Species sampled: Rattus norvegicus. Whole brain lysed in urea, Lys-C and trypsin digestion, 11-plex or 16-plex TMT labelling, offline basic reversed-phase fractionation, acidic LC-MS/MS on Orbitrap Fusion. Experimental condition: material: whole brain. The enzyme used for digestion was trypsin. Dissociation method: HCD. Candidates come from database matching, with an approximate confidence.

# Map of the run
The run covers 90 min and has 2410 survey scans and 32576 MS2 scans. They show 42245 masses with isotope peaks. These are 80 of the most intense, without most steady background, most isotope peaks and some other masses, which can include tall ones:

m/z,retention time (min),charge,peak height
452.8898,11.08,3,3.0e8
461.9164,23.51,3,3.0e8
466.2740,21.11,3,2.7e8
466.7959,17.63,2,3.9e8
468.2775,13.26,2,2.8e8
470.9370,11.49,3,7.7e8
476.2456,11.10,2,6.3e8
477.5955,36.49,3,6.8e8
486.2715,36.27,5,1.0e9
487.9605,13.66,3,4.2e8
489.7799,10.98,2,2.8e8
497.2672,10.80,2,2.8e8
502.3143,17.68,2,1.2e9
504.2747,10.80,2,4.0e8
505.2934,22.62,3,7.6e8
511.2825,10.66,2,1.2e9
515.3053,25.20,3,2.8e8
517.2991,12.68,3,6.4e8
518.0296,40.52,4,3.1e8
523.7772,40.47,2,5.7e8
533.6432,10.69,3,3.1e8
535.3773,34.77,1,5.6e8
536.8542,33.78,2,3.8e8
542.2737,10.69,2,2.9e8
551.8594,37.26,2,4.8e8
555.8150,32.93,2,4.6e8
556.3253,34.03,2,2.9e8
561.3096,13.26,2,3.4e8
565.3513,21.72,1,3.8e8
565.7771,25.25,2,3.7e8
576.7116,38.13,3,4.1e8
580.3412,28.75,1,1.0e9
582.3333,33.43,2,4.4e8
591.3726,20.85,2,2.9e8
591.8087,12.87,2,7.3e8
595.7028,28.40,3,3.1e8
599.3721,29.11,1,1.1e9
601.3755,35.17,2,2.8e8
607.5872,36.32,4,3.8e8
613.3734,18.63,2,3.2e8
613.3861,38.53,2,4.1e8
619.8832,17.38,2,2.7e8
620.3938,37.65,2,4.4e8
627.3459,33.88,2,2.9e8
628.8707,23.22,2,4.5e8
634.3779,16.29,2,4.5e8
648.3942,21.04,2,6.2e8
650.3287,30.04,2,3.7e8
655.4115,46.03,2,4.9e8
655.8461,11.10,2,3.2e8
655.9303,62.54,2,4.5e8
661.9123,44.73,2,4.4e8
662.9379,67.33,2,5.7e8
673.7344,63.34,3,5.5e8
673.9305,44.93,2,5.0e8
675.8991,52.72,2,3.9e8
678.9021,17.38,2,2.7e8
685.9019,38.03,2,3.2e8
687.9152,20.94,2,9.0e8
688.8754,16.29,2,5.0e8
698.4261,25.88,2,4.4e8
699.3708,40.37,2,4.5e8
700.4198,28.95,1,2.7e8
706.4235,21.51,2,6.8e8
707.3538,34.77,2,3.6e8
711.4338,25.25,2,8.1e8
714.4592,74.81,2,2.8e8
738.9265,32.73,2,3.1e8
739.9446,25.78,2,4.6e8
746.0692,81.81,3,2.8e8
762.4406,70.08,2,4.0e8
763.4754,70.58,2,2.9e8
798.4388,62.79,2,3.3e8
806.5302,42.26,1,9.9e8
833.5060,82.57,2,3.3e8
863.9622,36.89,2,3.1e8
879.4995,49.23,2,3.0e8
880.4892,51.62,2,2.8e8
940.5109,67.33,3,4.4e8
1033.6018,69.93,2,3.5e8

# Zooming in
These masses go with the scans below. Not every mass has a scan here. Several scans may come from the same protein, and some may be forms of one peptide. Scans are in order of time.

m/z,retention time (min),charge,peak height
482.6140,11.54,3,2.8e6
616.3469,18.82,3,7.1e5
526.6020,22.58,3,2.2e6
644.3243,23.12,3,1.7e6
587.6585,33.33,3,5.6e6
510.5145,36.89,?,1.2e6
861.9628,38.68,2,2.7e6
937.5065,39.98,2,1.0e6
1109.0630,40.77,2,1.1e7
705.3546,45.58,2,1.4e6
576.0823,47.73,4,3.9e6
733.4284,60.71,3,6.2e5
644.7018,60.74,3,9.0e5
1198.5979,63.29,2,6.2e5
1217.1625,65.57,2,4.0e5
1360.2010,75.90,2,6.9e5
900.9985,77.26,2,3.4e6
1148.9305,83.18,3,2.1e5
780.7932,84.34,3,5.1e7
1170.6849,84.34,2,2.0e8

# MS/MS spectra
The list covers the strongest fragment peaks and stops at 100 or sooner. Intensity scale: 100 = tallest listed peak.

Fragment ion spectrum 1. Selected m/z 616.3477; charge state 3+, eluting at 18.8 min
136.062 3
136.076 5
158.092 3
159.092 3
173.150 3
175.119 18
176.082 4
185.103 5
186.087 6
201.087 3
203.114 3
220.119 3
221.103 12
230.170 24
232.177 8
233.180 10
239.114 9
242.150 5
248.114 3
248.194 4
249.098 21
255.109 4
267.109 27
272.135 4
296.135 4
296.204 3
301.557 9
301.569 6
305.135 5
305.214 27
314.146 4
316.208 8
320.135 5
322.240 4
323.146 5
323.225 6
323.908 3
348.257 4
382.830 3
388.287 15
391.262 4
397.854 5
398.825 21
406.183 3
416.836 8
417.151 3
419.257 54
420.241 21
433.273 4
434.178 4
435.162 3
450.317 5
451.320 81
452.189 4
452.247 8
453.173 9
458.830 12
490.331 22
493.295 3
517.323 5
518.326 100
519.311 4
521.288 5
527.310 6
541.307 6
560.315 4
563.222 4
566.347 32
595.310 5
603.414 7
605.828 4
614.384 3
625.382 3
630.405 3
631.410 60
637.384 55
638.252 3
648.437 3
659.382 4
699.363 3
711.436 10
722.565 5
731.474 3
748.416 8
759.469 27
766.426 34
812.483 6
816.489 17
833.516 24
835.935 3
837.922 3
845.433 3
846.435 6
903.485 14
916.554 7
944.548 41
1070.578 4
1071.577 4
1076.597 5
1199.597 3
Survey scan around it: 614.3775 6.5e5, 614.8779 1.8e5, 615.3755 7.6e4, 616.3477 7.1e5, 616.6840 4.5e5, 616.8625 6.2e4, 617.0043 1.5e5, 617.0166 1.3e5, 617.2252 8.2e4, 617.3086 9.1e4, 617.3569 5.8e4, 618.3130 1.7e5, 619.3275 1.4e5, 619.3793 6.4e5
Matched peaks: 451.32 [y1+]; 566.35 [y2+]; 637.38 [y3+]; 766.43 [y4+]; 903.49 [y5+]; 452.25 [y5++]; 419.26 [b1+]; 518.33 [b2+]; 631.41 [b3+]; 759.47 [b4+]; 816.49 [b5+]; 944.55 [b6+]; 541.31 [b7++]; 605.83 [b8++]; 748.42 [y4-H2O+]; 1199.60 [y8-NH3+]; 614.38 [b3-NH3+]; 391.26 [a1+]; 490.33 [a2+]; 603.41 [a3+]; 731.47 [a4+]; 916.55 [a6+]; 158.09 [QG-CO internal]; 186.09 [QG internal]; 201.09 [EA internal]; 239.11 [HE-CO internal]; 242.15 [LQ internal]; 249.10 [HE-H2O internal]; 267.11 [HE internal]; 314.15 [QGQ internal]; 323.15 [GQH internal]; 452.19 [GQHE internal]; 453.17 [HEAD internal]; 305.21 [intact tag]
Best match: [+304.2071]-NVLQGQHEADK[+304.2071]
Confidence: 99%
Source protein: Receptor-type tyrosine-protein phosphatase R (Ptprr, O08617)

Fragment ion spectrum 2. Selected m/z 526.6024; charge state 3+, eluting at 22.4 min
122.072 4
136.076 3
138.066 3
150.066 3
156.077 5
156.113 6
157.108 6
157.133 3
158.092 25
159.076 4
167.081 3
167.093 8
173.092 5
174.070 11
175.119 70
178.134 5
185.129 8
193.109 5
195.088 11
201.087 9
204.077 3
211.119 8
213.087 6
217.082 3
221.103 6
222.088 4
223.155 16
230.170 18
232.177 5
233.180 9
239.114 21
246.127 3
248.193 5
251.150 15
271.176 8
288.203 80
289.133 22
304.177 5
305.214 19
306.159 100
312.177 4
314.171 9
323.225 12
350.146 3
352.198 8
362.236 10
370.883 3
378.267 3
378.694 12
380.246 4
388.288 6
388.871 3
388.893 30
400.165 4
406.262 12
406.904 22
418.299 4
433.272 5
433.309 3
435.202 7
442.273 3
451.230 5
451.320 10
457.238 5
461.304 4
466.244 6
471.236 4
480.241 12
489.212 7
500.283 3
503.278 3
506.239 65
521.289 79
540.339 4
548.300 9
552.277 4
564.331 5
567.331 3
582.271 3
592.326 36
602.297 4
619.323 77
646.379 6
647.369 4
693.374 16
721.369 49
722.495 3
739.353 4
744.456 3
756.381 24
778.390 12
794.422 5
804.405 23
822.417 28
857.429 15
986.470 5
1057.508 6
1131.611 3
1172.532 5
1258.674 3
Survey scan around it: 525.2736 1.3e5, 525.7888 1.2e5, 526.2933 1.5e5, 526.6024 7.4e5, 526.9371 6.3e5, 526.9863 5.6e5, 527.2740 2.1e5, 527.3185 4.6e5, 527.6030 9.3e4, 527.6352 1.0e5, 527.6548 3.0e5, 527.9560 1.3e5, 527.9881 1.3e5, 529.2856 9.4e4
Matched peaks: 175.12 [y1+]; 306.16 [y2+]; 435.20 [y3+]; 506.24 [y4+]; 619.32 [y5+]; 756.38 [y6+]; 378.69 [y6++]; 857.43 [y7+]; 986.47 [y8+]; 1057.51 [y9+]; 1172.53 [y10+]; 406.26 [b1+]; 521.29 [b2+]; 592.33 [b3+]; 721.37 [b4+]; 822.42 [b5+]; 480.24 [b6++]; 157.11 [y1-H2O+]; 158.09 [y1-NH3+]; 289.13 [y2-NH3+]; 489.21 [y4-NH3+]; 602.30 [y5-NH3+]; 739.35 [y6-NH3+]; 503.28 [b2-H2O+]; 804.41 [b5-H2O+]; 471.24 [b6-H2O++]; 378.27 [a1+]; 564.33 [a3+]; 693.37 [a4+]; 794.42 [a5+]; 157.13 [LA-CO internal]; 173.09 [AE-CO internal]; 185.13 [LA internal]; 201.09 [AE internal]; 211.12 [TH-CO internal]; 221.10 [TH-H2O internal]; 223.16 [HL-CO internal]; 239.11 [TH internal]; 251.15 [HL internal]; 314.17 [LAE internal]; 352.20 [THL internal]; 451.23 [HLAE internal]; 305.21 [intact tag]
Best match: [+304.2071]-TDAETHLAEMR
Confidence: 99%
Source protein: Nuclear mitotic apparatus protein 1 (Numa1, F1LW91)

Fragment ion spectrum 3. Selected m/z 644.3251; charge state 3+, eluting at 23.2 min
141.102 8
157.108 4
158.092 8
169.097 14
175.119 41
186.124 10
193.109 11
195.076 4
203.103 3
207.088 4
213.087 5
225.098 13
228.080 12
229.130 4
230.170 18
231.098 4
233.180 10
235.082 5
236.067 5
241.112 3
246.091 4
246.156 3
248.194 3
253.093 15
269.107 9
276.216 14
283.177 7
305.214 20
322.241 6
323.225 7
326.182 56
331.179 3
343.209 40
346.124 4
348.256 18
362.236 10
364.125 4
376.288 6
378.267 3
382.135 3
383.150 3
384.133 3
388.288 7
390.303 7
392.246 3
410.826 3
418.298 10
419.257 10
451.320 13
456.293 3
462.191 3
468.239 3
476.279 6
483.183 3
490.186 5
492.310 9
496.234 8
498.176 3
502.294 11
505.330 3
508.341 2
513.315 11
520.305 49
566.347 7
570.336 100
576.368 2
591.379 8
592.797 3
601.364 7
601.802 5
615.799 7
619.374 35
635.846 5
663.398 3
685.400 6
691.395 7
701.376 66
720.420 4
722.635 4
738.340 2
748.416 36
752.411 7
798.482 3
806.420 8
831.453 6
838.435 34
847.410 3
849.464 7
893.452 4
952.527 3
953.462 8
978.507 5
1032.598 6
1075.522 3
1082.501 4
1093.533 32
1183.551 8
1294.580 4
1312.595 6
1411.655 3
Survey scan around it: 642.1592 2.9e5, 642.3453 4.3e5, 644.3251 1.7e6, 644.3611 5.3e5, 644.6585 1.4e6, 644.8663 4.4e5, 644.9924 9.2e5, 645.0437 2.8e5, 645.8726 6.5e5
Matched peaks: 175.12 [y1+]; 246.16 [y2+]; 343.21 [y3+]; 456.29 [y4+]; 513.32 [y5+]; 570.34 [y6+]; 701.38 [y7+]; 838.44 [y8+]; 953.46 [y9+]; 1082.50 [y10+]; 1183.55 [y11+]; 1312.60 [y12+]; 1411.66 [y13+]; 362.24 [b1+]; 419.26 [b2+]; 520.31 [b3+]; 619.37 [b4+]; 748.42 [b5+]; 849.46 [b6+]; 978.51 [b7+]; 1093.53 [b8+]; 615.80 [b9++]; 738.34 [b12++]; 157.11 [y1-H2O+]; 158.09 [y1-NH3+]; 229.13 [y2-NH3+]; 326.18 [y3-NH3+]; 1294.58 [y12-H2O+]; 502.29 [b3-H2O+]; 601.36 [b4-H2O+]; 831.45 [b6-H2O+]; 1075.52 [b8-H2O+]; 492.31 [a3+]; 591.38 [a4+]; 720.42 [a5+]; 141.10 [PA-CO internal]; 169.10 [PA internal]; 203.10 [ET-CO internal]; 213.09 [ET-H2O internal]; 225.10 [DH-CO internal]; 231.10 [ET internal]; 241.11 [HM-CO internal]; 246.09 [MGG internal]; 253.09 [DH internal]; 269.11 [HM internal]; 346.12 [TED internal]; 364.13 [EDH-H2O internal]; 382.14 [EDH internal]; 383.15 [HMGG internal]; 384.13 [DHM internal]; 483.18 [TEDH internal]; 305.21 [intact tag]
Best match: [+304.2071]-GGTVETEDHMGGIPAR
Confidence: 99%
Source protein: Phosphatidylinositol 4-phosphate 5-kinase type-1 alpha (Pip5k1a, D3ZSI8)

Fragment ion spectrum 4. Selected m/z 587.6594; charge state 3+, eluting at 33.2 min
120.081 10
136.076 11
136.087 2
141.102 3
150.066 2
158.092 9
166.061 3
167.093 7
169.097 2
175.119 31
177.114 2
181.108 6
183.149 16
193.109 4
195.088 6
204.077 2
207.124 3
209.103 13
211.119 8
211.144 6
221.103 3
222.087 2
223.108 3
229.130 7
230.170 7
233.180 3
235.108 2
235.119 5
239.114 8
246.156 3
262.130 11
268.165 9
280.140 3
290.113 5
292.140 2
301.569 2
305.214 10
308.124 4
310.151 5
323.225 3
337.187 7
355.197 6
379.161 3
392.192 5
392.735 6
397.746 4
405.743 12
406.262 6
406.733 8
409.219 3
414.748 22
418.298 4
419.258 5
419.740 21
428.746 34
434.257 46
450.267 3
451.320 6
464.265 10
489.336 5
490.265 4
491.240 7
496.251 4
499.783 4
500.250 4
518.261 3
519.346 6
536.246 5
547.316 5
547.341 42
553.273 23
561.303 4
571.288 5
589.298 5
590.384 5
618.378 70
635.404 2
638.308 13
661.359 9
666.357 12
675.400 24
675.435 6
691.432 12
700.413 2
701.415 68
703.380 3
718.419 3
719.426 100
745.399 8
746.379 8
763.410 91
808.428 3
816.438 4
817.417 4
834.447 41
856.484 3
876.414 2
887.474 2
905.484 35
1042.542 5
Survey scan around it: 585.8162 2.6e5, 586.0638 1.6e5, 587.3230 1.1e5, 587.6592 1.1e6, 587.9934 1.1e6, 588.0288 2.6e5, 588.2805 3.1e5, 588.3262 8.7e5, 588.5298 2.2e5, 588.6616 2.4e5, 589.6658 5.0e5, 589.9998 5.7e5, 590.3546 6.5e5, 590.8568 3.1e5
Matched peaks: 175.12 [y1+]; 246.16 [y2+]; 409.22 [y3+]; 496.25 [y4+]; 553.27 [y5+]; 666.36 [y6+]; 763.41 [y7+]; 834.45 [y8+]; 905.48 [y9+]; 1042.54 [y10+]; 434.26 [b1+]; 547.34 [b2+]; 618.38 [b3+]; 719.43 [b4+]; 856.48 [b5+]; 428.75 [b5++]; 464.27 [b6++]; 499.78 [b7++]; 158.09 [y1-NH3+]; 229.13 [y2-NH3+]; 392.19 [y3-NH3+]; 536.25 [y5-NH3+]; 745.40 [y7-H2O+]; 746.38 [y7-NH3+]; 816.44 [y8-H2O+]; 817.42 [y8-NH3+]; 887.47 [y9-H2O+]; 701.42 [b4-H2O+]; 419.74 [b5-H2O++]; 406.26 [a1+]; 519.35 [a2+]; 590.38 [a3+]; 691.43 [a4+]; 141.10 [AP-CO internal]; 169.10 [AP internal]; 181.11 [HA-CO internal]; 183.15 [PL-CO internal]; 209.10 [HA internal]; 211.12 [TH-CO internal]; 211.14 [PL internal]; 221.10 [TH-H2O internal]; 235.11 [YA internal]; 239.11 [TH internal]; 268.17 [PLG internal]; 280.14 [HAA internal]; 290.11 [GSY-H2O internal]; 292.14 [ATH-H2O internal]; 308.12 [GSY internal]; 310.15 [ATH internal]; 355.20 [PLGS internal]; 379.16 [GSYA internal]; 518.26 [PLGSY internal]; 589.30 [PLGSYA internal]; 136.08 [imm Y]; 305.21 [intact tag]
Best match: [+304.2071]-ELATHAAPLGSYAR
Confidence: 99%
Source protein: Apical junction component 1 homolog (Ajm1, D3ZTF0)

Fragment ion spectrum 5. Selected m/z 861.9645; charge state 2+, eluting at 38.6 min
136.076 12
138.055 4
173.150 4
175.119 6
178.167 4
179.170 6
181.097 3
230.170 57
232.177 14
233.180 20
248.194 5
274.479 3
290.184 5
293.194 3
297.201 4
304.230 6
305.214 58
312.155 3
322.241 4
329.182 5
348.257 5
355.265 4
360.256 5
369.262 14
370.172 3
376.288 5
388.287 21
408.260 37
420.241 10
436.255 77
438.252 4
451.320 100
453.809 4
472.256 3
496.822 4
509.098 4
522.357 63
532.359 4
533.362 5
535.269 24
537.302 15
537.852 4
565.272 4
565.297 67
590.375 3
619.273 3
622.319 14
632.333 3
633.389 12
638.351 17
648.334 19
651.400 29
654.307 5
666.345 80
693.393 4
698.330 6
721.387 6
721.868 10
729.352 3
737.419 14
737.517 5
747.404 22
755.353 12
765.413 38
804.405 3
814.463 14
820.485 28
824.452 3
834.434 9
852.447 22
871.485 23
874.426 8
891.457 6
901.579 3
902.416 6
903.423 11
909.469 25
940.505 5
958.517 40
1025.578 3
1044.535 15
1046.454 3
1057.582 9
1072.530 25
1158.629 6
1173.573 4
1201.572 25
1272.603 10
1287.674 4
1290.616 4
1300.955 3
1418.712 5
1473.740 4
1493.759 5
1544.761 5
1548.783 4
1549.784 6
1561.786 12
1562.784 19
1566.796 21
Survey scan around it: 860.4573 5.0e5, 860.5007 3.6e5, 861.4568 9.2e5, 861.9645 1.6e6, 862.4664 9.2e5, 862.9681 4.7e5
Matched peaks: 451.32 [y1+]; 522.36 [y2+]; 651.40 [y3+]; 814.46 [y4+]; 871.49 [y5+]; 958.52 [y6+]; 1057.58 [y7+]; 1158.63 [y8+]; 1287.67 [y9+]; 436.26 [b1+]; 565.30 [b2+]; 666.35 [b3+]; 765.41 [b4+]; 852.45 [b5+]; 909.47 [b6+]; 1072.53 [b7+]; 1201.57 [b8+]; 1272.60 [b9+]; 633.39 [y3-H2O+]; 940.51 [y6-H2O+]; 648.33 [b3-H2O+]; 747.40 [b4-H2O+]; 834.43 [b5-H2O+]; 891.46 [b6-H2O+]; 408.26 [a1+]; 537.30 [a2+]; 638.35 [a3+]; 737.42 [a4+]; 824.45 [a5+]; 1044.54 [a7+]; 1173.57 [a8+]; 136.08 [imm Y]; 305.21 [intact tag]
Best match: [+304.2071]-METVSGYEAK[+304.2071]
Confidence: 99%
Source protein: Ankyrin repeat domain 13 family, member D (Predicted) (Ankrd13d, A6HYX0)

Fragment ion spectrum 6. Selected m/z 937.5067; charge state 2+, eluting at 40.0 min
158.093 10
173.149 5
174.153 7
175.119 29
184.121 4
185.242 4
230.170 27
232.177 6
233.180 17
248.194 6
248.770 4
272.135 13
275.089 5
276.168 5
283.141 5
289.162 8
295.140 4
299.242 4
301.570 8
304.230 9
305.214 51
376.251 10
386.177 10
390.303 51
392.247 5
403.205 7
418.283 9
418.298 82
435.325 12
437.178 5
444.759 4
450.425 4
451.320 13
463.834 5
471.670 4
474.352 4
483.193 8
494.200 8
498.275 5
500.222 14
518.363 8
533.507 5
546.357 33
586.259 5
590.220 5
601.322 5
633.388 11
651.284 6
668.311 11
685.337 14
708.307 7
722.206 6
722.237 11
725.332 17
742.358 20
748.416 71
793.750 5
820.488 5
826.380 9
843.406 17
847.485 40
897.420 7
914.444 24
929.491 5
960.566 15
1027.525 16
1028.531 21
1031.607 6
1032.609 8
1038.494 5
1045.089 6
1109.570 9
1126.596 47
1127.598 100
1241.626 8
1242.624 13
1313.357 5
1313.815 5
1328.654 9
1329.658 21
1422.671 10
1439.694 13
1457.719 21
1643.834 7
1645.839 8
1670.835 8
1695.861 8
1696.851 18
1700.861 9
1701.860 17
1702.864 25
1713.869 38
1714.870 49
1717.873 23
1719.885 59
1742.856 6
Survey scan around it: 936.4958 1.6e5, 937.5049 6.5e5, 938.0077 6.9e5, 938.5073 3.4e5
Matched peaks: 175.12 [y1+]; 289.16 [y2+]; 403.21 [y3+]; 685.34 [y6+]; 742.36 [y7+]; 843.41 [y8+]; 914.44 [y9+]; 1027.53 [y10+]; 1126.60 [y11+]; 1241.63 [y12+]; 1328.65 [y13+]; 418.30 [b1+]; 546.36 [b2+]; 633.39 [b3+]; 748.42 [b4+]; 847.49 [b5+]; 960.57 [b6+]; 1031.61 [b7+]; 158.09 [y1-NH3+]; 272.14 [y2-NH3+]; 386.18 [y3-NH3+]; 500.22 [y4-NH3+]; 668.31 [y6-NH3+]; 725.33 [y7-NH3+]; 826.38 [y8-NH3+]; 897.42 [y9-NH3+]; 1109.57 [y11-NH3+]; 1439.69 [y14-NH3+]; 390.30 [a1+]; 518.36 [a2+]; 283.14 [PAN internal]; 305.21 [intact tag]; 1032.61 [b7+ isotope]
Best match: [+304.2071]-LQSDVLATGPANNNR
Confidence: 99%
Source protein: DENN domain containing 5B (Dennd5b, A0A8I5ZYN4)

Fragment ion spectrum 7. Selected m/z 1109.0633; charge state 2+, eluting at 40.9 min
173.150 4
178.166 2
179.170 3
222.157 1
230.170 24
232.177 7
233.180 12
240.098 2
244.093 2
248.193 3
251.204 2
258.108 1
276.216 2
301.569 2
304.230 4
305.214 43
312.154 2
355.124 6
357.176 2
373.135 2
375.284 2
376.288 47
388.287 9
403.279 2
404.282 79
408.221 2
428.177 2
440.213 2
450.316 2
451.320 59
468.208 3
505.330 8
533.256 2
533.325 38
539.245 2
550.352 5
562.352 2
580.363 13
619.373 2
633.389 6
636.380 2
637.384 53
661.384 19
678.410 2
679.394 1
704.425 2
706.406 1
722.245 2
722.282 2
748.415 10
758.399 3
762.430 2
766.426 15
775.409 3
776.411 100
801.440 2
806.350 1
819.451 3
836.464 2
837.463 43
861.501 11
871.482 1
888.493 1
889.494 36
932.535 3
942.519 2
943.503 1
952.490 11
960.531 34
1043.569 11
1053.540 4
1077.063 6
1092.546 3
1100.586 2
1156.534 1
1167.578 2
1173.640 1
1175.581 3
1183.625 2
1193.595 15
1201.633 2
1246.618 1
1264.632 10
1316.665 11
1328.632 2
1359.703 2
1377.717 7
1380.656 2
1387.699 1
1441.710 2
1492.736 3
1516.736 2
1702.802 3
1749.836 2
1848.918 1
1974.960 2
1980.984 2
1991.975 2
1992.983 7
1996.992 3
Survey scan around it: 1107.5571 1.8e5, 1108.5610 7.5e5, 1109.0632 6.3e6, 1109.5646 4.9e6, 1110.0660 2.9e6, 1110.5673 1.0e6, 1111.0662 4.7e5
Matched peaks: 451.32 [y1+]; 580.36 [y2+]; 637.38 [y3+]; 766.43 [y4+]; 837.46 [y5+]; 952.49 [y6+]; 1053.54 [y7+]; 1328.63 [y10+]; 1441.71 [y11+]; 404.28 [b1+]; 533.33 [b2+]; 661.38 [b3+]; 776.41 [b4+]; 889.49 [b5+]; 960.53 [b6+]; 1380.66 [b10+]; 562.35 [y2-H2O+]; 619.37 [y3-H2O+]; 748.42 [y4-H2O+]; 819.45 [y5-H2O+]; 1092.55 [y8-H2O+]; 1193.60 [y9-CH4SO+]; 1264.63 [y10-CH4SO+]; 1377.72 [y11-CH4SO+]; 1492.74 [y12-CH4SO+]; 1749.84 [y14-CH4SO+]; 758.40 [b4-H2O+]; 871.48 [b5-H2O+]; 942.52 [b6-H2O+]; 943.50 [b6-NH3+]; 1043.57 [b7-CH4SO+]; 1100.59 [b8-CH4SO+]; 1201.63 [b9-CH4SO+]; 1316.67 [b10-CH4SO+]; 1387.70 [b11-CH4SO+]; 1516.74 [b12-CH4SO+]; 1702.80 [b14-CH4SO+]; 376.29 [a1+]; 505.33 [a2+]; 633.39 [a3+]; 861.50 [a5+]; 932.54 [a6+]; 1077.06 [parent-CH4SO++]; 240.10 [EQ-H2O internal]; 244.09 [QD internal]; 258.11 [EQ internal]; 355.12 [EQD-H2O internal]; 357.18 [QDL internal]; 373.14 [EQD internal]; 305.21 [intact tag]
Best match: [+304.2071]-VEQDLAM[+15.9949]GTDAEGEK[+304.2071]
Confidence: 99%
Source protein: Syntaxin-binding protein 1 (Stxbp1, P61765)

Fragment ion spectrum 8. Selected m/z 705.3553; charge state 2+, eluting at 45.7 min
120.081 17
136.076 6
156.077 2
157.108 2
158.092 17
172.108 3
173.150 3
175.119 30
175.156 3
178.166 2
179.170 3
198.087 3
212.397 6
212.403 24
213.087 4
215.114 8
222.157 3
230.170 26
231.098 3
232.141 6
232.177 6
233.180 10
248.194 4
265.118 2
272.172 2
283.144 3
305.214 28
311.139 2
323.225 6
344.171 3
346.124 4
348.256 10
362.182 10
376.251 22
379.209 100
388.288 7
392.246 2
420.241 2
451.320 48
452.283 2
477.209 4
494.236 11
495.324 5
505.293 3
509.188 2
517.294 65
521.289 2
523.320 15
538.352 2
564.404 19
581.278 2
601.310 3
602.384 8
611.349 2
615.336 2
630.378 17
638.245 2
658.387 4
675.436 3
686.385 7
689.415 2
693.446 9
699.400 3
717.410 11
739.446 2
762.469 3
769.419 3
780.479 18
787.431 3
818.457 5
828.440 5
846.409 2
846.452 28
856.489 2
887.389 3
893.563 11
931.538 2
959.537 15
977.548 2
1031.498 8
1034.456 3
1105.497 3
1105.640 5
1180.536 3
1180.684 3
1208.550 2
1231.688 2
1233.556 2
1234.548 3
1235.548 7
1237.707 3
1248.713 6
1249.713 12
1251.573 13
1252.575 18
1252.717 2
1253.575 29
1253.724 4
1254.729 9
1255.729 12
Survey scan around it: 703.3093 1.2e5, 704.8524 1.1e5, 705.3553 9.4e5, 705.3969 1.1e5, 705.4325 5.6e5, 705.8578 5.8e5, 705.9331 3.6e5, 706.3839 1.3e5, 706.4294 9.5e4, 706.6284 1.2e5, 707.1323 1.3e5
Matched peaks: 175.12 [y1+]; 232.14 [y2+]; 379.21 [y3+]; 494.24 [y4+]; 887.39 [y7+]; 1034.46 [y8+]; 376.25 [b1+]; 523.32 [b2+]; 686.39 [b3+]; 787.43 [b4+]; 1031.50 [b6+]; 157.11 [y1-H2O+]; 158.09 [y1-NH3+]; 215.11 [y2-NH3+]; 362.18 [y3-NH3+]; 477.21 [y4-NH3+]; 769.42 [b4-H2O+]; 348.26 [a1+]; 495.32 [a2+]; 658.39 [a3+]; 346.12 [TED internal]; 509.19 [YTED internal]; 120.08 [imm F]; 136.08 [imm Y]; 305.21 [intact tag]
Best match: [+304.2071]-AFYTEDFGR
Confidence: 99%
Source protein: Apical junction component 1 homolog (Ajm1, D3ZTF0)

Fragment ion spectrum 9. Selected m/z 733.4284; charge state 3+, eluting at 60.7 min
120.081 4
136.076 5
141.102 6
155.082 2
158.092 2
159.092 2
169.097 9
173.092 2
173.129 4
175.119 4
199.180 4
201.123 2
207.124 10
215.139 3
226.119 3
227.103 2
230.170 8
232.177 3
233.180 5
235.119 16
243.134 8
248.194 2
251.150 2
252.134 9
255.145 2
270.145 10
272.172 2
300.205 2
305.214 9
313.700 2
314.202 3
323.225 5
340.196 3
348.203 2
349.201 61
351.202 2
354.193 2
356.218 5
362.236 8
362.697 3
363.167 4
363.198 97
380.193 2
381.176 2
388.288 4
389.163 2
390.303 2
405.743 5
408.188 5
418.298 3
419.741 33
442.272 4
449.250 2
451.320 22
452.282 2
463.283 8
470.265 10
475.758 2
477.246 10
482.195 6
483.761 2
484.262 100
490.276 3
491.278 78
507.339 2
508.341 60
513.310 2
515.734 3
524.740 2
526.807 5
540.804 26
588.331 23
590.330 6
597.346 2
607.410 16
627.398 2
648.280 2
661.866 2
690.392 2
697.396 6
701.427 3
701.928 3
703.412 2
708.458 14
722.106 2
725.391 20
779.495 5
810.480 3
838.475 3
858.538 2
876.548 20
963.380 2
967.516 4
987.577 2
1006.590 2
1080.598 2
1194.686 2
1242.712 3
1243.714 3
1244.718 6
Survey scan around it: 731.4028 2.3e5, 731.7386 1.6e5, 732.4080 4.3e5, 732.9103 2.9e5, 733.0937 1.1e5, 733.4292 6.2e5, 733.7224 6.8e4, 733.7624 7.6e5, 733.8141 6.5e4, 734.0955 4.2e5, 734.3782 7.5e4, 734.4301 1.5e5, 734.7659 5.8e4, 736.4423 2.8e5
Matched peaks: 451.32 [y1+]; 508.34 [y2+]; 607.41 [y3+]; 708.46 [y4+]; 779.50 [y5+]; 876.55 [y6+]; 362.24 [b1+]; 491.28 [b2+]; 588.33 [b3+]; 725.39 [b4+]; 363.20 [b4++]; 838.48 [b5+]; 419.74 [b5++]; 967.52 [b6+]; 484.26 [b6++]; 1080.60 [b7+]; 540.80 [b7++]; 597.35 [b8++]; 661.87 [b9++]; 858.54 [y6-H2O+]; 987.58 [y7-H2O+]; 354.19 [b4-H2O++]; 463.28 [a2+]; 697.40 [a4+]; 810.48 [a5+]; 141.10 [PA-CO internal]; 155.08 [AT-H2O internal]; 169.10 [PA internal]; 173.09 [AT internal]; 173.13 [TV-CO internal]; 201.12 [TV internal]; 207.12 [PH-CO internal]; 215.14 [LE-CO internal]; 227.10 [EP internal]; 235.12 [PH internal]; 243.13 [LE internal]; 251.15 [HL internal]; 252.13 [PAT-H2O internal]; 270.15 [PAT internal]; 348.20 [PHL internal]; 356.22 [LEL internal]; 380.19 [HLE internal]; 477.25 [EPHL internal]; 590.33 [PHLEL internal]; 703.41 [PHLELL internal]; 305.21 [intact tag]
Best match: [+304.2071]-GEPHLELLEPATVGK[+304.2071]
Confidence: 99%
Source protein: RNA pseudouridine synthase domain containing 2 (Rpusd2, D4ACD4)

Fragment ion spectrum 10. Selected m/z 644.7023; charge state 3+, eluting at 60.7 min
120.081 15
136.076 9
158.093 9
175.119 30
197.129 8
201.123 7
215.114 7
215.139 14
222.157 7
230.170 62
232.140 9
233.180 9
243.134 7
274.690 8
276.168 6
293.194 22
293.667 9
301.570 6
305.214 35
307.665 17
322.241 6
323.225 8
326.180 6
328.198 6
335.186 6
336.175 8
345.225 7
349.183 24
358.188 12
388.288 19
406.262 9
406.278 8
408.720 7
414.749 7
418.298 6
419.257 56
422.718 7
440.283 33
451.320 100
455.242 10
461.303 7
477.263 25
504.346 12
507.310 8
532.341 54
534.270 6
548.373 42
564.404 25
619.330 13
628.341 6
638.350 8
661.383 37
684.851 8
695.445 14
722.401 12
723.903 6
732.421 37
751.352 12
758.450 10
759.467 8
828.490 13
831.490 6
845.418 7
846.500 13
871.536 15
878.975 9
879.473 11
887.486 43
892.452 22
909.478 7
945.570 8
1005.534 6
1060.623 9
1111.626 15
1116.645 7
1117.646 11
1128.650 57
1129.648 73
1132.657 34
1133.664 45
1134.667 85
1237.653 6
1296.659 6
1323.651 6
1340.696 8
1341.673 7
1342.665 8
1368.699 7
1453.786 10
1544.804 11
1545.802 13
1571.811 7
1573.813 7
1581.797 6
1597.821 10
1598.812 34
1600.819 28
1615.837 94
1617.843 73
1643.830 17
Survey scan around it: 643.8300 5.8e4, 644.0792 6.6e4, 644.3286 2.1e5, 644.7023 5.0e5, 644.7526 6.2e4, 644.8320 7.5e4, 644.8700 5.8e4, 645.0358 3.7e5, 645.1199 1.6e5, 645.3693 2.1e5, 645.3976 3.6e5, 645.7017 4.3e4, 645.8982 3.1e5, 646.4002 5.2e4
Matched peaks: 451.32 [y1+]; 564.40 [y2+]; 695.45 [y3+]; 406.26 [b1+]; 507.31 [b2+]; 638.35 [b3+]; 909.48 [b5+]; 455.24 [b5++]; 1237.65 [b8+]; 619.33 [b8++]; 1368.70 [b9+]; 684.85 [b9++]; 892.45 [b5-NH3+]; 1005.53 [b6-NH3+]; 1340.70 [a9+]; 305.21 [intact tag]
Best match: [+304.2071]-TTMRDLSQMLK[+304.2071]
Confidence: 90%
Source protein: Syntaxin-binding protein 1 (Stxbp1, P61765)

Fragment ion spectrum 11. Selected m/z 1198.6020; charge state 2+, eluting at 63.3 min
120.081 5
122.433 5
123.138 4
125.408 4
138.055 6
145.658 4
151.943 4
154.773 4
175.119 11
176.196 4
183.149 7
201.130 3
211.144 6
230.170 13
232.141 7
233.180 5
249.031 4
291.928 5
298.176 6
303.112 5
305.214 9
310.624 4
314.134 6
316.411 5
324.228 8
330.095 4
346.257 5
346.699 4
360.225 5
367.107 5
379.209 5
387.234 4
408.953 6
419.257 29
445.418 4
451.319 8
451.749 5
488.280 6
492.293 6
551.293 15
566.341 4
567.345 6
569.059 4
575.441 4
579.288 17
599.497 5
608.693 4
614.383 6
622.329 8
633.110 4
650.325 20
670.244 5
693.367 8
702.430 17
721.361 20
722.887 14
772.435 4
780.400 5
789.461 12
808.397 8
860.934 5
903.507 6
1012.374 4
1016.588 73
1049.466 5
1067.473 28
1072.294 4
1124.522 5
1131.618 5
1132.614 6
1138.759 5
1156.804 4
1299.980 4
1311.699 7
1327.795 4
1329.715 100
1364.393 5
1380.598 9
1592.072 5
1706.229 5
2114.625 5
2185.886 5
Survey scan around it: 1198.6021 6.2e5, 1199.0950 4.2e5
Matched peaks: 175.12 [y1+]; 232.14 [y2+]; 379.21 [y3+]; 492.29 [y4+]; 702.43 [y6+]; 789.46 [y7+]; 903.51 [y8+]; 1016.59 [y9+]; 1131.62 [y10+]; 1329.72 [y12+]; 419.26 [b1+]; 579.29 [b2+]; 650.33 [b3+]; 721.36 [b4+]; 808.40 [b5+]; 1067.47 [b8+]; 1380.60 [b11+]; 772.44 [y7-NH3+]; 1311.70 [y12-H2O+]; 1049.47 [b8-H2O+]; 551.29 [a2+]; 622.33 [a3+]; 693.37 [a4+]; 780.40 [a5+]; 183.15 [PL-CO internal]; 211.14 [PL internal]; 298.18 [SPL internal]; 303.11 [C[+57.0215]AA internal]; 314.13 [DPT internal]; 324.23 [PLL internal]; 120.08 [imm F]; 305.21 [intact tag]; 1132.61 [y10+ isotope]
Best match: [+304.2071]-NC[+57.0215]AASGSDPTDLNSPLLFGR
Confidence: 90%
Source protein: Dual E2 ubiquitin-conjugating enzyme/E3 ubiquitin-protein ligase BIRC6 (Birc6, A0A0G2JZ53)

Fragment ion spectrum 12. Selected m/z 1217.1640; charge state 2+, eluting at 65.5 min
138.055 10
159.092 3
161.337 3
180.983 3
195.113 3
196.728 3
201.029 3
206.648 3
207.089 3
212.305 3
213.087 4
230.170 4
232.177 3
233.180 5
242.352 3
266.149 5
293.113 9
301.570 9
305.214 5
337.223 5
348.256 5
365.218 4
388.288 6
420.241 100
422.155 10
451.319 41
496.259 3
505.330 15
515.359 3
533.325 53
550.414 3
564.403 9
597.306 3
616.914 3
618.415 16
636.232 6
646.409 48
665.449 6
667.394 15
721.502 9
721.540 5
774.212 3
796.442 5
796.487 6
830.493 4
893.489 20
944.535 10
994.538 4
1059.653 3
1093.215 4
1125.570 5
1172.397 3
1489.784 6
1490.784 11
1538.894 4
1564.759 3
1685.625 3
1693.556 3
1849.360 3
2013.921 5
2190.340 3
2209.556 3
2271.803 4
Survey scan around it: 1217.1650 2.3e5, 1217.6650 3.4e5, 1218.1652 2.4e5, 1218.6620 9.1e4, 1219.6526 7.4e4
Matched peaks: 451.32 [y1+]; 667.39 [y3+]; 796.44 [y4+]; 893.49 [y5+]; 994.54 [y6+]; 1125.57 [y7+]; 1489.78 [y11+]; 420.24 [b1+]; 533.33 [b2+]; 646.41 [b3+]; 830.49 [b5+]; 944.54 [b6+]; 505.33 [a2+]; 618.42 [a3+]; 195.11 [PP internal]; 266.15 [PPA internal]; 365.22 [PPAV internal]; 496.26 [PPAVM internal]; 597.31 [PPAVMT internal]; 305.21 [intact tag]
Best match: [+304.2071]-DILPSNPPAVMTPESEK[+304.2071]
Confidence: 99%
Source protein: Protein KTI12 homolog (Kti12, Q5I0L7)

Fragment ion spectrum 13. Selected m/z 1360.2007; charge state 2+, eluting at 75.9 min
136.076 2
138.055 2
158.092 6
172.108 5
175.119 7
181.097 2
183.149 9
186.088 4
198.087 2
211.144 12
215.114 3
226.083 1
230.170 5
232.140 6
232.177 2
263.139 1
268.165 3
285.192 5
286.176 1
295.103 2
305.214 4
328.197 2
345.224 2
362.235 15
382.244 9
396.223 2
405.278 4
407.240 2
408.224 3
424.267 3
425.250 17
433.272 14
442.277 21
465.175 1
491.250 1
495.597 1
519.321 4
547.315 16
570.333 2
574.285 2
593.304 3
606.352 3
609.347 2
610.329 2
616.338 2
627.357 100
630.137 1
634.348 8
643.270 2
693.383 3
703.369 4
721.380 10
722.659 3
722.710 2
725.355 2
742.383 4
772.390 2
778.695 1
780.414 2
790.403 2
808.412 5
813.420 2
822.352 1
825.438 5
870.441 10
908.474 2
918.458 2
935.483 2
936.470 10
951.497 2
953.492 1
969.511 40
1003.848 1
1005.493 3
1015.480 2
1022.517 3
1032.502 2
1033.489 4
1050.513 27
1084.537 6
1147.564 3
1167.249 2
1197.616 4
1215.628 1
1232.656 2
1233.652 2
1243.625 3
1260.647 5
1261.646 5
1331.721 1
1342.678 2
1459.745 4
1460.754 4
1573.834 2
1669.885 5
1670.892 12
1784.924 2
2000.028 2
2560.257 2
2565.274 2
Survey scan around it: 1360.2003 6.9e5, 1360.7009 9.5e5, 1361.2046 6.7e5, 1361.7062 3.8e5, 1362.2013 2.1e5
Matched peaks: 175.12 [y1+]; 232.14 [y2+]; 345.22 [y3+]; 442.28 [y4+]; 570.33 [y5+]; 627.36 [y6+]; 742.38 [y7+]; 813.42 [y8+]; 870.44 [y9+]; 969.51 [y10+]; 1084.54 [y11+]; 1197.62 [y12+]; 1459.75 [y14+]; 1669.89 [y16+]; 362.24 [b1+]; 433.27 [b2+]; 547.32 [b3+]; 634.35 [b4+]; 721.38 [b5+]; 808.41 [b6+]; 936.47 [b7+]; 1050.51 [b8+]; 1147.56 [b9+]; 1260.65 [b10+]; 158.09 [y1-NH3+]; 215.11 [y2-NH3+]; 328.20 [y3-NH3+]; 424.27 [y4-H2O+]; 425.25 [y4-NH3+]; 610.33 [y6-NH3+]; 725.36 [y7-NH3+]; 951.50 [y10-H2O+]; 616.34 [b4-H2O+]; 703.37 [b5-H2O+]; 790.40 [b6-H2O+]; 918.46 [b7-H2O+]; 1032.50 [b8-H2O+]; 1033.49 [b8-NH3+]; 1243.63 [b10-NH3+]; 405.28 [a2+]; 519.32 [a3+]; 606.35 [a4+]; 693.38 [a5+]; 780.41 [a6+]; 908.47 [a7+]; 1022.52 [a8+]; 1232.66 [a10+]; 183.15 [PL-CO internal]; 186.09 [AN internal]; 211.14 [PL internal]; 263.14 [VY internal]; 268.17 [PLG internal]; 396.22 [GQPL internal]; 491.25 [VYLD internal]; 136.08 [imm Y]; 305.21 [intact tag]; 1233.65 [a10+ isotope]; 1261.65 [b10+ isotope]; 1460.75 [y14+ isotope]
Best match: [+304.2071]-GANSSSQNPLVYLDVGADGQPLGR
Confidence: 99%
Source protein: Peptidyl-prolyl cis-trans isomerase F, mitochondrial (Ppif, P29117)

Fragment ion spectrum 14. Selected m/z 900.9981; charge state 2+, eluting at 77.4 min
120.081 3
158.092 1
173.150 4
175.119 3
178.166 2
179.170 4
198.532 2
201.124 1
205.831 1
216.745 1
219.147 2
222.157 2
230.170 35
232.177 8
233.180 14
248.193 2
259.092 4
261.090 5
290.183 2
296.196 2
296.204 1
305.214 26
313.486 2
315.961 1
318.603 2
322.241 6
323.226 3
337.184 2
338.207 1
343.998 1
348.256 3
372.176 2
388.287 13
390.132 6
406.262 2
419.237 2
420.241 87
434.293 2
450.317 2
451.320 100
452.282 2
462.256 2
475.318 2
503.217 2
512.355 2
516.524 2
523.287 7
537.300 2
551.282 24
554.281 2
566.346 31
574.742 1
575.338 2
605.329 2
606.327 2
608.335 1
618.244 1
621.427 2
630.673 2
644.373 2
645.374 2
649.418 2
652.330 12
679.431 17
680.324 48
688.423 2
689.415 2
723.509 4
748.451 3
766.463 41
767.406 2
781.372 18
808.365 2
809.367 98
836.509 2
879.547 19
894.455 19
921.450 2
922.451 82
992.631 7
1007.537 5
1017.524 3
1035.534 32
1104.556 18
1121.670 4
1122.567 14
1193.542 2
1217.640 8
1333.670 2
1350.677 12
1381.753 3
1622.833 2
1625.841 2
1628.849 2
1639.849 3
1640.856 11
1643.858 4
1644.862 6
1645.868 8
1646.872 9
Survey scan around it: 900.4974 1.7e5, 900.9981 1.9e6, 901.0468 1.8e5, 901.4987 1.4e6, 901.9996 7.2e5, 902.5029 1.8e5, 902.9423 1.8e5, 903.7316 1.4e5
Matched peaks: 451.32 [y1+]; 566.35 [y2+]; 679.43 [y3+]; 766.46 [y4+]; 879.55 [y5+]; 992.63 [y6+]; 1121.67 [y7+]; 1381.75 [y9+]; 420.24 [b1+]; 551.28 [b2+]; 680.32 [b3+]; 809.37 [b4+]; 922.45 [b5+]; 1035.53 [b6+]; 1122.57 [b7+]; 1350.68 [b9+]; 434.29 [y1-NH3+]; 748.45 [y4-H2O+]; 1017.52 [b6-H2O+]; 1104.56 [b7-H2O+]; 1217.64 [b8-H2O+]; 523.29 [a2+]; 652.33 [a3+]; 781.37 [a4+]; 894.46 [a5+]; 1007.54 [a6+]; 201.12 [LS internal]; 259.09 [EE internal]; 261.09 [ME internal]; 372.18 [EEL internal]; 390.13 [MEE internal]; 503.22 [MEEL internal]; 305.21 [intact tag]
Best match: [+304.2071]-DMEELLSLDK[+304.2071]
Confidence: 99%
Source protein: 1,5-anhydro-D-fructose reductase (Akr1e2, Q5U1Y4)

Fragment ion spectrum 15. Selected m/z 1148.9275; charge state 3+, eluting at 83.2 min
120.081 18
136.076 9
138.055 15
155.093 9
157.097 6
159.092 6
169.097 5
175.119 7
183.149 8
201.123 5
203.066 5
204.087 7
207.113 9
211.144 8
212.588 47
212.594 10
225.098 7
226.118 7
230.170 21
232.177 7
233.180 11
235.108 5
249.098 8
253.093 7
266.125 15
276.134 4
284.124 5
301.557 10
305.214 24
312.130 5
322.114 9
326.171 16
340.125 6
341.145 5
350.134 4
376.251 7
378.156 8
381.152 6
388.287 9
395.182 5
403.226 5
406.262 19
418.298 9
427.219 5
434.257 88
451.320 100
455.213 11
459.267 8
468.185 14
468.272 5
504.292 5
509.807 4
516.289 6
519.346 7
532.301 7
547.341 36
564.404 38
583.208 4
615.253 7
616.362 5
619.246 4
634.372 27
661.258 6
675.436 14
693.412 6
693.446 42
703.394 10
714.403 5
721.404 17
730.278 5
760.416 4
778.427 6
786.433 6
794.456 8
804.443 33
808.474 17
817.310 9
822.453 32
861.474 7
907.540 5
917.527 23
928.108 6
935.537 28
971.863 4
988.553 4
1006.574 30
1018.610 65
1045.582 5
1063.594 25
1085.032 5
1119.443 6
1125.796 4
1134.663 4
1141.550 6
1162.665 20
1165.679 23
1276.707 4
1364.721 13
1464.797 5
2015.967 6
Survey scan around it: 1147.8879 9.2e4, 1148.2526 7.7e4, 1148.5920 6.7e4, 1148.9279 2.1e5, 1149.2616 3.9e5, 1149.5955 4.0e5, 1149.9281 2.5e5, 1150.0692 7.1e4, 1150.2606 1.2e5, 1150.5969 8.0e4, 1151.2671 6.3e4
Matched peaks: 451.32 [y1+]; 564.40 [y2+]; 693.45 [y3+]; 808.47 [y4+]; 1018.61 [y6+]; 509.81 [y6++]; 1165.68 [y7+]; 434.26 [b1+]; 547.34 [b2+]; 634.37 [b3+]; 721.40 [b4+]; 822.45 [b5+]; 935.54 [b6+]; 1006.57 [b7+]; 1063.59 [b8+]; 1162.67 [b9+]; 1364.72 [b11+]; 675.44 [y3-H2O+]; 1276.71 [y8-NH3+]; 616.36 [b3-H2O+]; 703.39 [b4-H2O+]; 804.44 [b5-H2O+]; 917.53 [b6-H2O+]; 1045.58 [b8-H2O+]; 406.26 [a1+]; 519.35 [a2+]; 693.41 [a4+]; 794.46 [a5+]; 907.54 [a6+]; 1134.66 [a9+]; 157.10 [GV internal]; 183.15 [PL-CO internal]; 201.12 [LS internal]; 203.07 [SD internal]; 207.11 [SF-CO internal]; 211.14 [PL internal]; 225.10 [DH-CO internal]; 235.11 [SF internal]; 253.09 [DH internal]; 266.13 [HQ internal]; 276.13 [QF internal]; 322.11 [SDH-H2O internal]; 326.17 [PLD internal]; 340.13 [SDH internal]; 350.13 [SFD internal]; 381.15 [DHQ internal]; 455.21 [PLDE internal]; 468.19 [SDHQ internal]; 120.08 [imm F]; 305.21 [intact tag]
Best match: [+304.2071]-ELSSTLAGVSDVSFDSDHQFPLDELK[+304.2071]
Confidence: 99%
Source protein: CREB-regulated transcription coactivator 1 (Crtc1, Q157S1)

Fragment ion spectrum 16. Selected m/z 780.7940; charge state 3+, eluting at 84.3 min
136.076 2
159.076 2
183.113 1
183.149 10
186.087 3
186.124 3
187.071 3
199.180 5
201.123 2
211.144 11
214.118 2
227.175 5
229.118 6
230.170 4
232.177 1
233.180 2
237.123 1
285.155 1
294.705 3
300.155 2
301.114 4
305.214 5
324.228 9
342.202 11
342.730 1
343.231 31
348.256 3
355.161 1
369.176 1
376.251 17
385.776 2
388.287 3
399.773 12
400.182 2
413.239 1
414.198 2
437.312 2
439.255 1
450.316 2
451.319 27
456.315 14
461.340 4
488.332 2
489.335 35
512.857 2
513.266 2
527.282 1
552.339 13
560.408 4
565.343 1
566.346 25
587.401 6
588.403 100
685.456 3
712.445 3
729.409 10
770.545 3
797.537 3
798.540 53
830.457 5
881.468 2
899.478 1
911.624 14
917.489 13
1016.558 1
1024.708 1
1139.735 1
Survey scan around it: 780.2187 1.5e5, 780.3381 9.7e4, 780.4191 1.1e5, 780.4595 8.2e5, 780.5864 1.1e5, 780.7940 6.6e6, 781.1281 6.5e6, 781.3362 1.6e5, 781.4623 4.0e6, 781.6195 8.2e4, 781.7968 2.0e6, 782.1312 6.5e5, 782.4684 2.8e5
Matched peaks: 451.32 [y1+]; 566.35 [y2+]; 729.41 [y3+]; 830.46 [y4+]; 917.49 [y5+]; 1016.56 [y6+]; 376.25 [b1+]; 489.34 [b2+]; 588.40 [b3+]; 685.46 [b4+]; 798.54 [b5+]; 911.62 [b6+]; 1024.71 [b7+]; 1139.74 [b8+]; 899.48 [y5-H2O+]; 348.26 [a1+]; 461.34 [a2+]; 560.41 [a3+]; 770.55 [a5+]; 159.08 [DA-CO internal]; 183.15 [PI-CO internal]; 186.09 [AN internal]; 186.12 [NV-CO internal]; 187.07 [DA internal]; 199.18 [IL-CO internal]; 201.12 [LD-CO internal]; 211.14 [PI internal]; 214.12 [NV internal]; 227.18 [IL internal]; 229.12 [LD internal]; 285.16 [ANV internal]; 300.16 [LDA internal]; 301.11 [DAN internal]; 324.23 [PIL internal]; 342.20 [LLD internal]; 400.18 [DANV internal]; 413.24 [LLDA internal]; 414.20 [LDAN internal]; 437.31 [PILL internal]; 552.34 [PILLD internal]; 136.08 [imm Y]; 305.21 [intact tag]
Best match: [+304.2071]-AIVPILLDANVSTYDK[+304.2071]
Confidence: 99%
Source protein: Syntaxin-binding protein 1 (Stxbp1, P61765)

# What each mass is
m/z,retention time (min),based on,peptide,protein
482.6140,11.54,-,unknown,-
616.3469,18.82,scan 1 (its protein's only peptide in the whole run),[+304.2071]-NVLQGQHEADK[+304.2071],Ptprr (rests on one peptide)
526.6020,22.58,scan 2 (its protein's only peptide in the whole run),[+304.2071]-TDAETHLAEMR,Numa1 (rests on one peptide)
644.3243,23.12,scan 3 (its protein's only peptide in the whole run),[+304.2071]-GGTVETEDHMGGIPAR,Pip5k1a (rests on one peptide)
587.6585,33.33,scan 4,[+304.2071]-ELATHAAPLGSYAR,Ajm1
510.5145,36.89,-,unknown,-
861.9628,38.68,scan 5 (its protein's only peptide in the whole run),[+304.2071]-METVSGYEAK[+304.2071],Ankrd13d (rests on one peptide)
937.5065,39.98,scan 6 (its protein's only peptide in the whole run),[+304.2071]-LQSDVLATGPANNNR,Dennd5b (rests on one peptide)
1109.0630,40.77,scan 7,[+304.2071]-VEQDLAM[+15.9949]GTDAEGEK[+304.2071],Stxbp1
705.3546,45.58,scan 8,[+304.2071]-AFYTEDFGR,Ajm1
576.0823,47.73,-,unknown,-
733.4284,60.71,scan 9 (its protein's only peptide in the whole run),[+304.2071]-GEPHLELLEPATVGK[+304.2071],Rpusd2 (rests on one peptide)
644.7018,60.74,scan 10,[+304.2071]-TTMRDLSQMLK[+304.2071],Stxbp1
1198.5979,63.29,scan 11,[+304.2071]-NC[+57.0215]AASGSDPTDLNSPLLFGR,Birc6
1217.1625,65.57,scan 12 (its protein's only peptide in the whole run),[+304.2071]-DILPSNPPAVMTPESEK[+304.2071],Kti12 (rests on one peptide)
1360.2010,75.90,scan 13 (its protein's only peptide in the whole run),[+304.2071]-GANSSSQNPLVYLDVGADGQPLGR,Ppif (rests on one peptide)
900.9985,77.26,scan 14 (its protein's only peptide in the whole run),[+304.2071]-DMEELLSLDK[+304.2071],Akr1e2 (rests on one peptide)
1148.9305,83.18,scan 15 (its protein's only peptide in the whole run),[+304.2071]-ELSSTLAGVSDVSFDSDHQFPLDELK[+304.2071],Crtc1 (rests on one peptide)
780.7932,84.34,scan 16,[+304.2071]-AIVPILLDANVSTYDK[+304.2071],Stxbp1
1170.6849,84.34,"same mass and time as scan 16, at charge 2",[+304.2071]-AIVPILLDANVSTYDK[+304.2071],Stxbp1

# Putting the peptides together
- Scans 4 and 8: 2 peptides of Apical junction component 1 homolog (Ajm1, D3ZTF0). These scans cover residues 373-381 and 784-797 of its 974 residues.
- Scans 7, 10 and 16: 3 peptides of Syntaxin-binding protein 1 (Stxbp1, P61765). These scans cover residues 322-332, 368-382 and 389-404 of its 594 residues.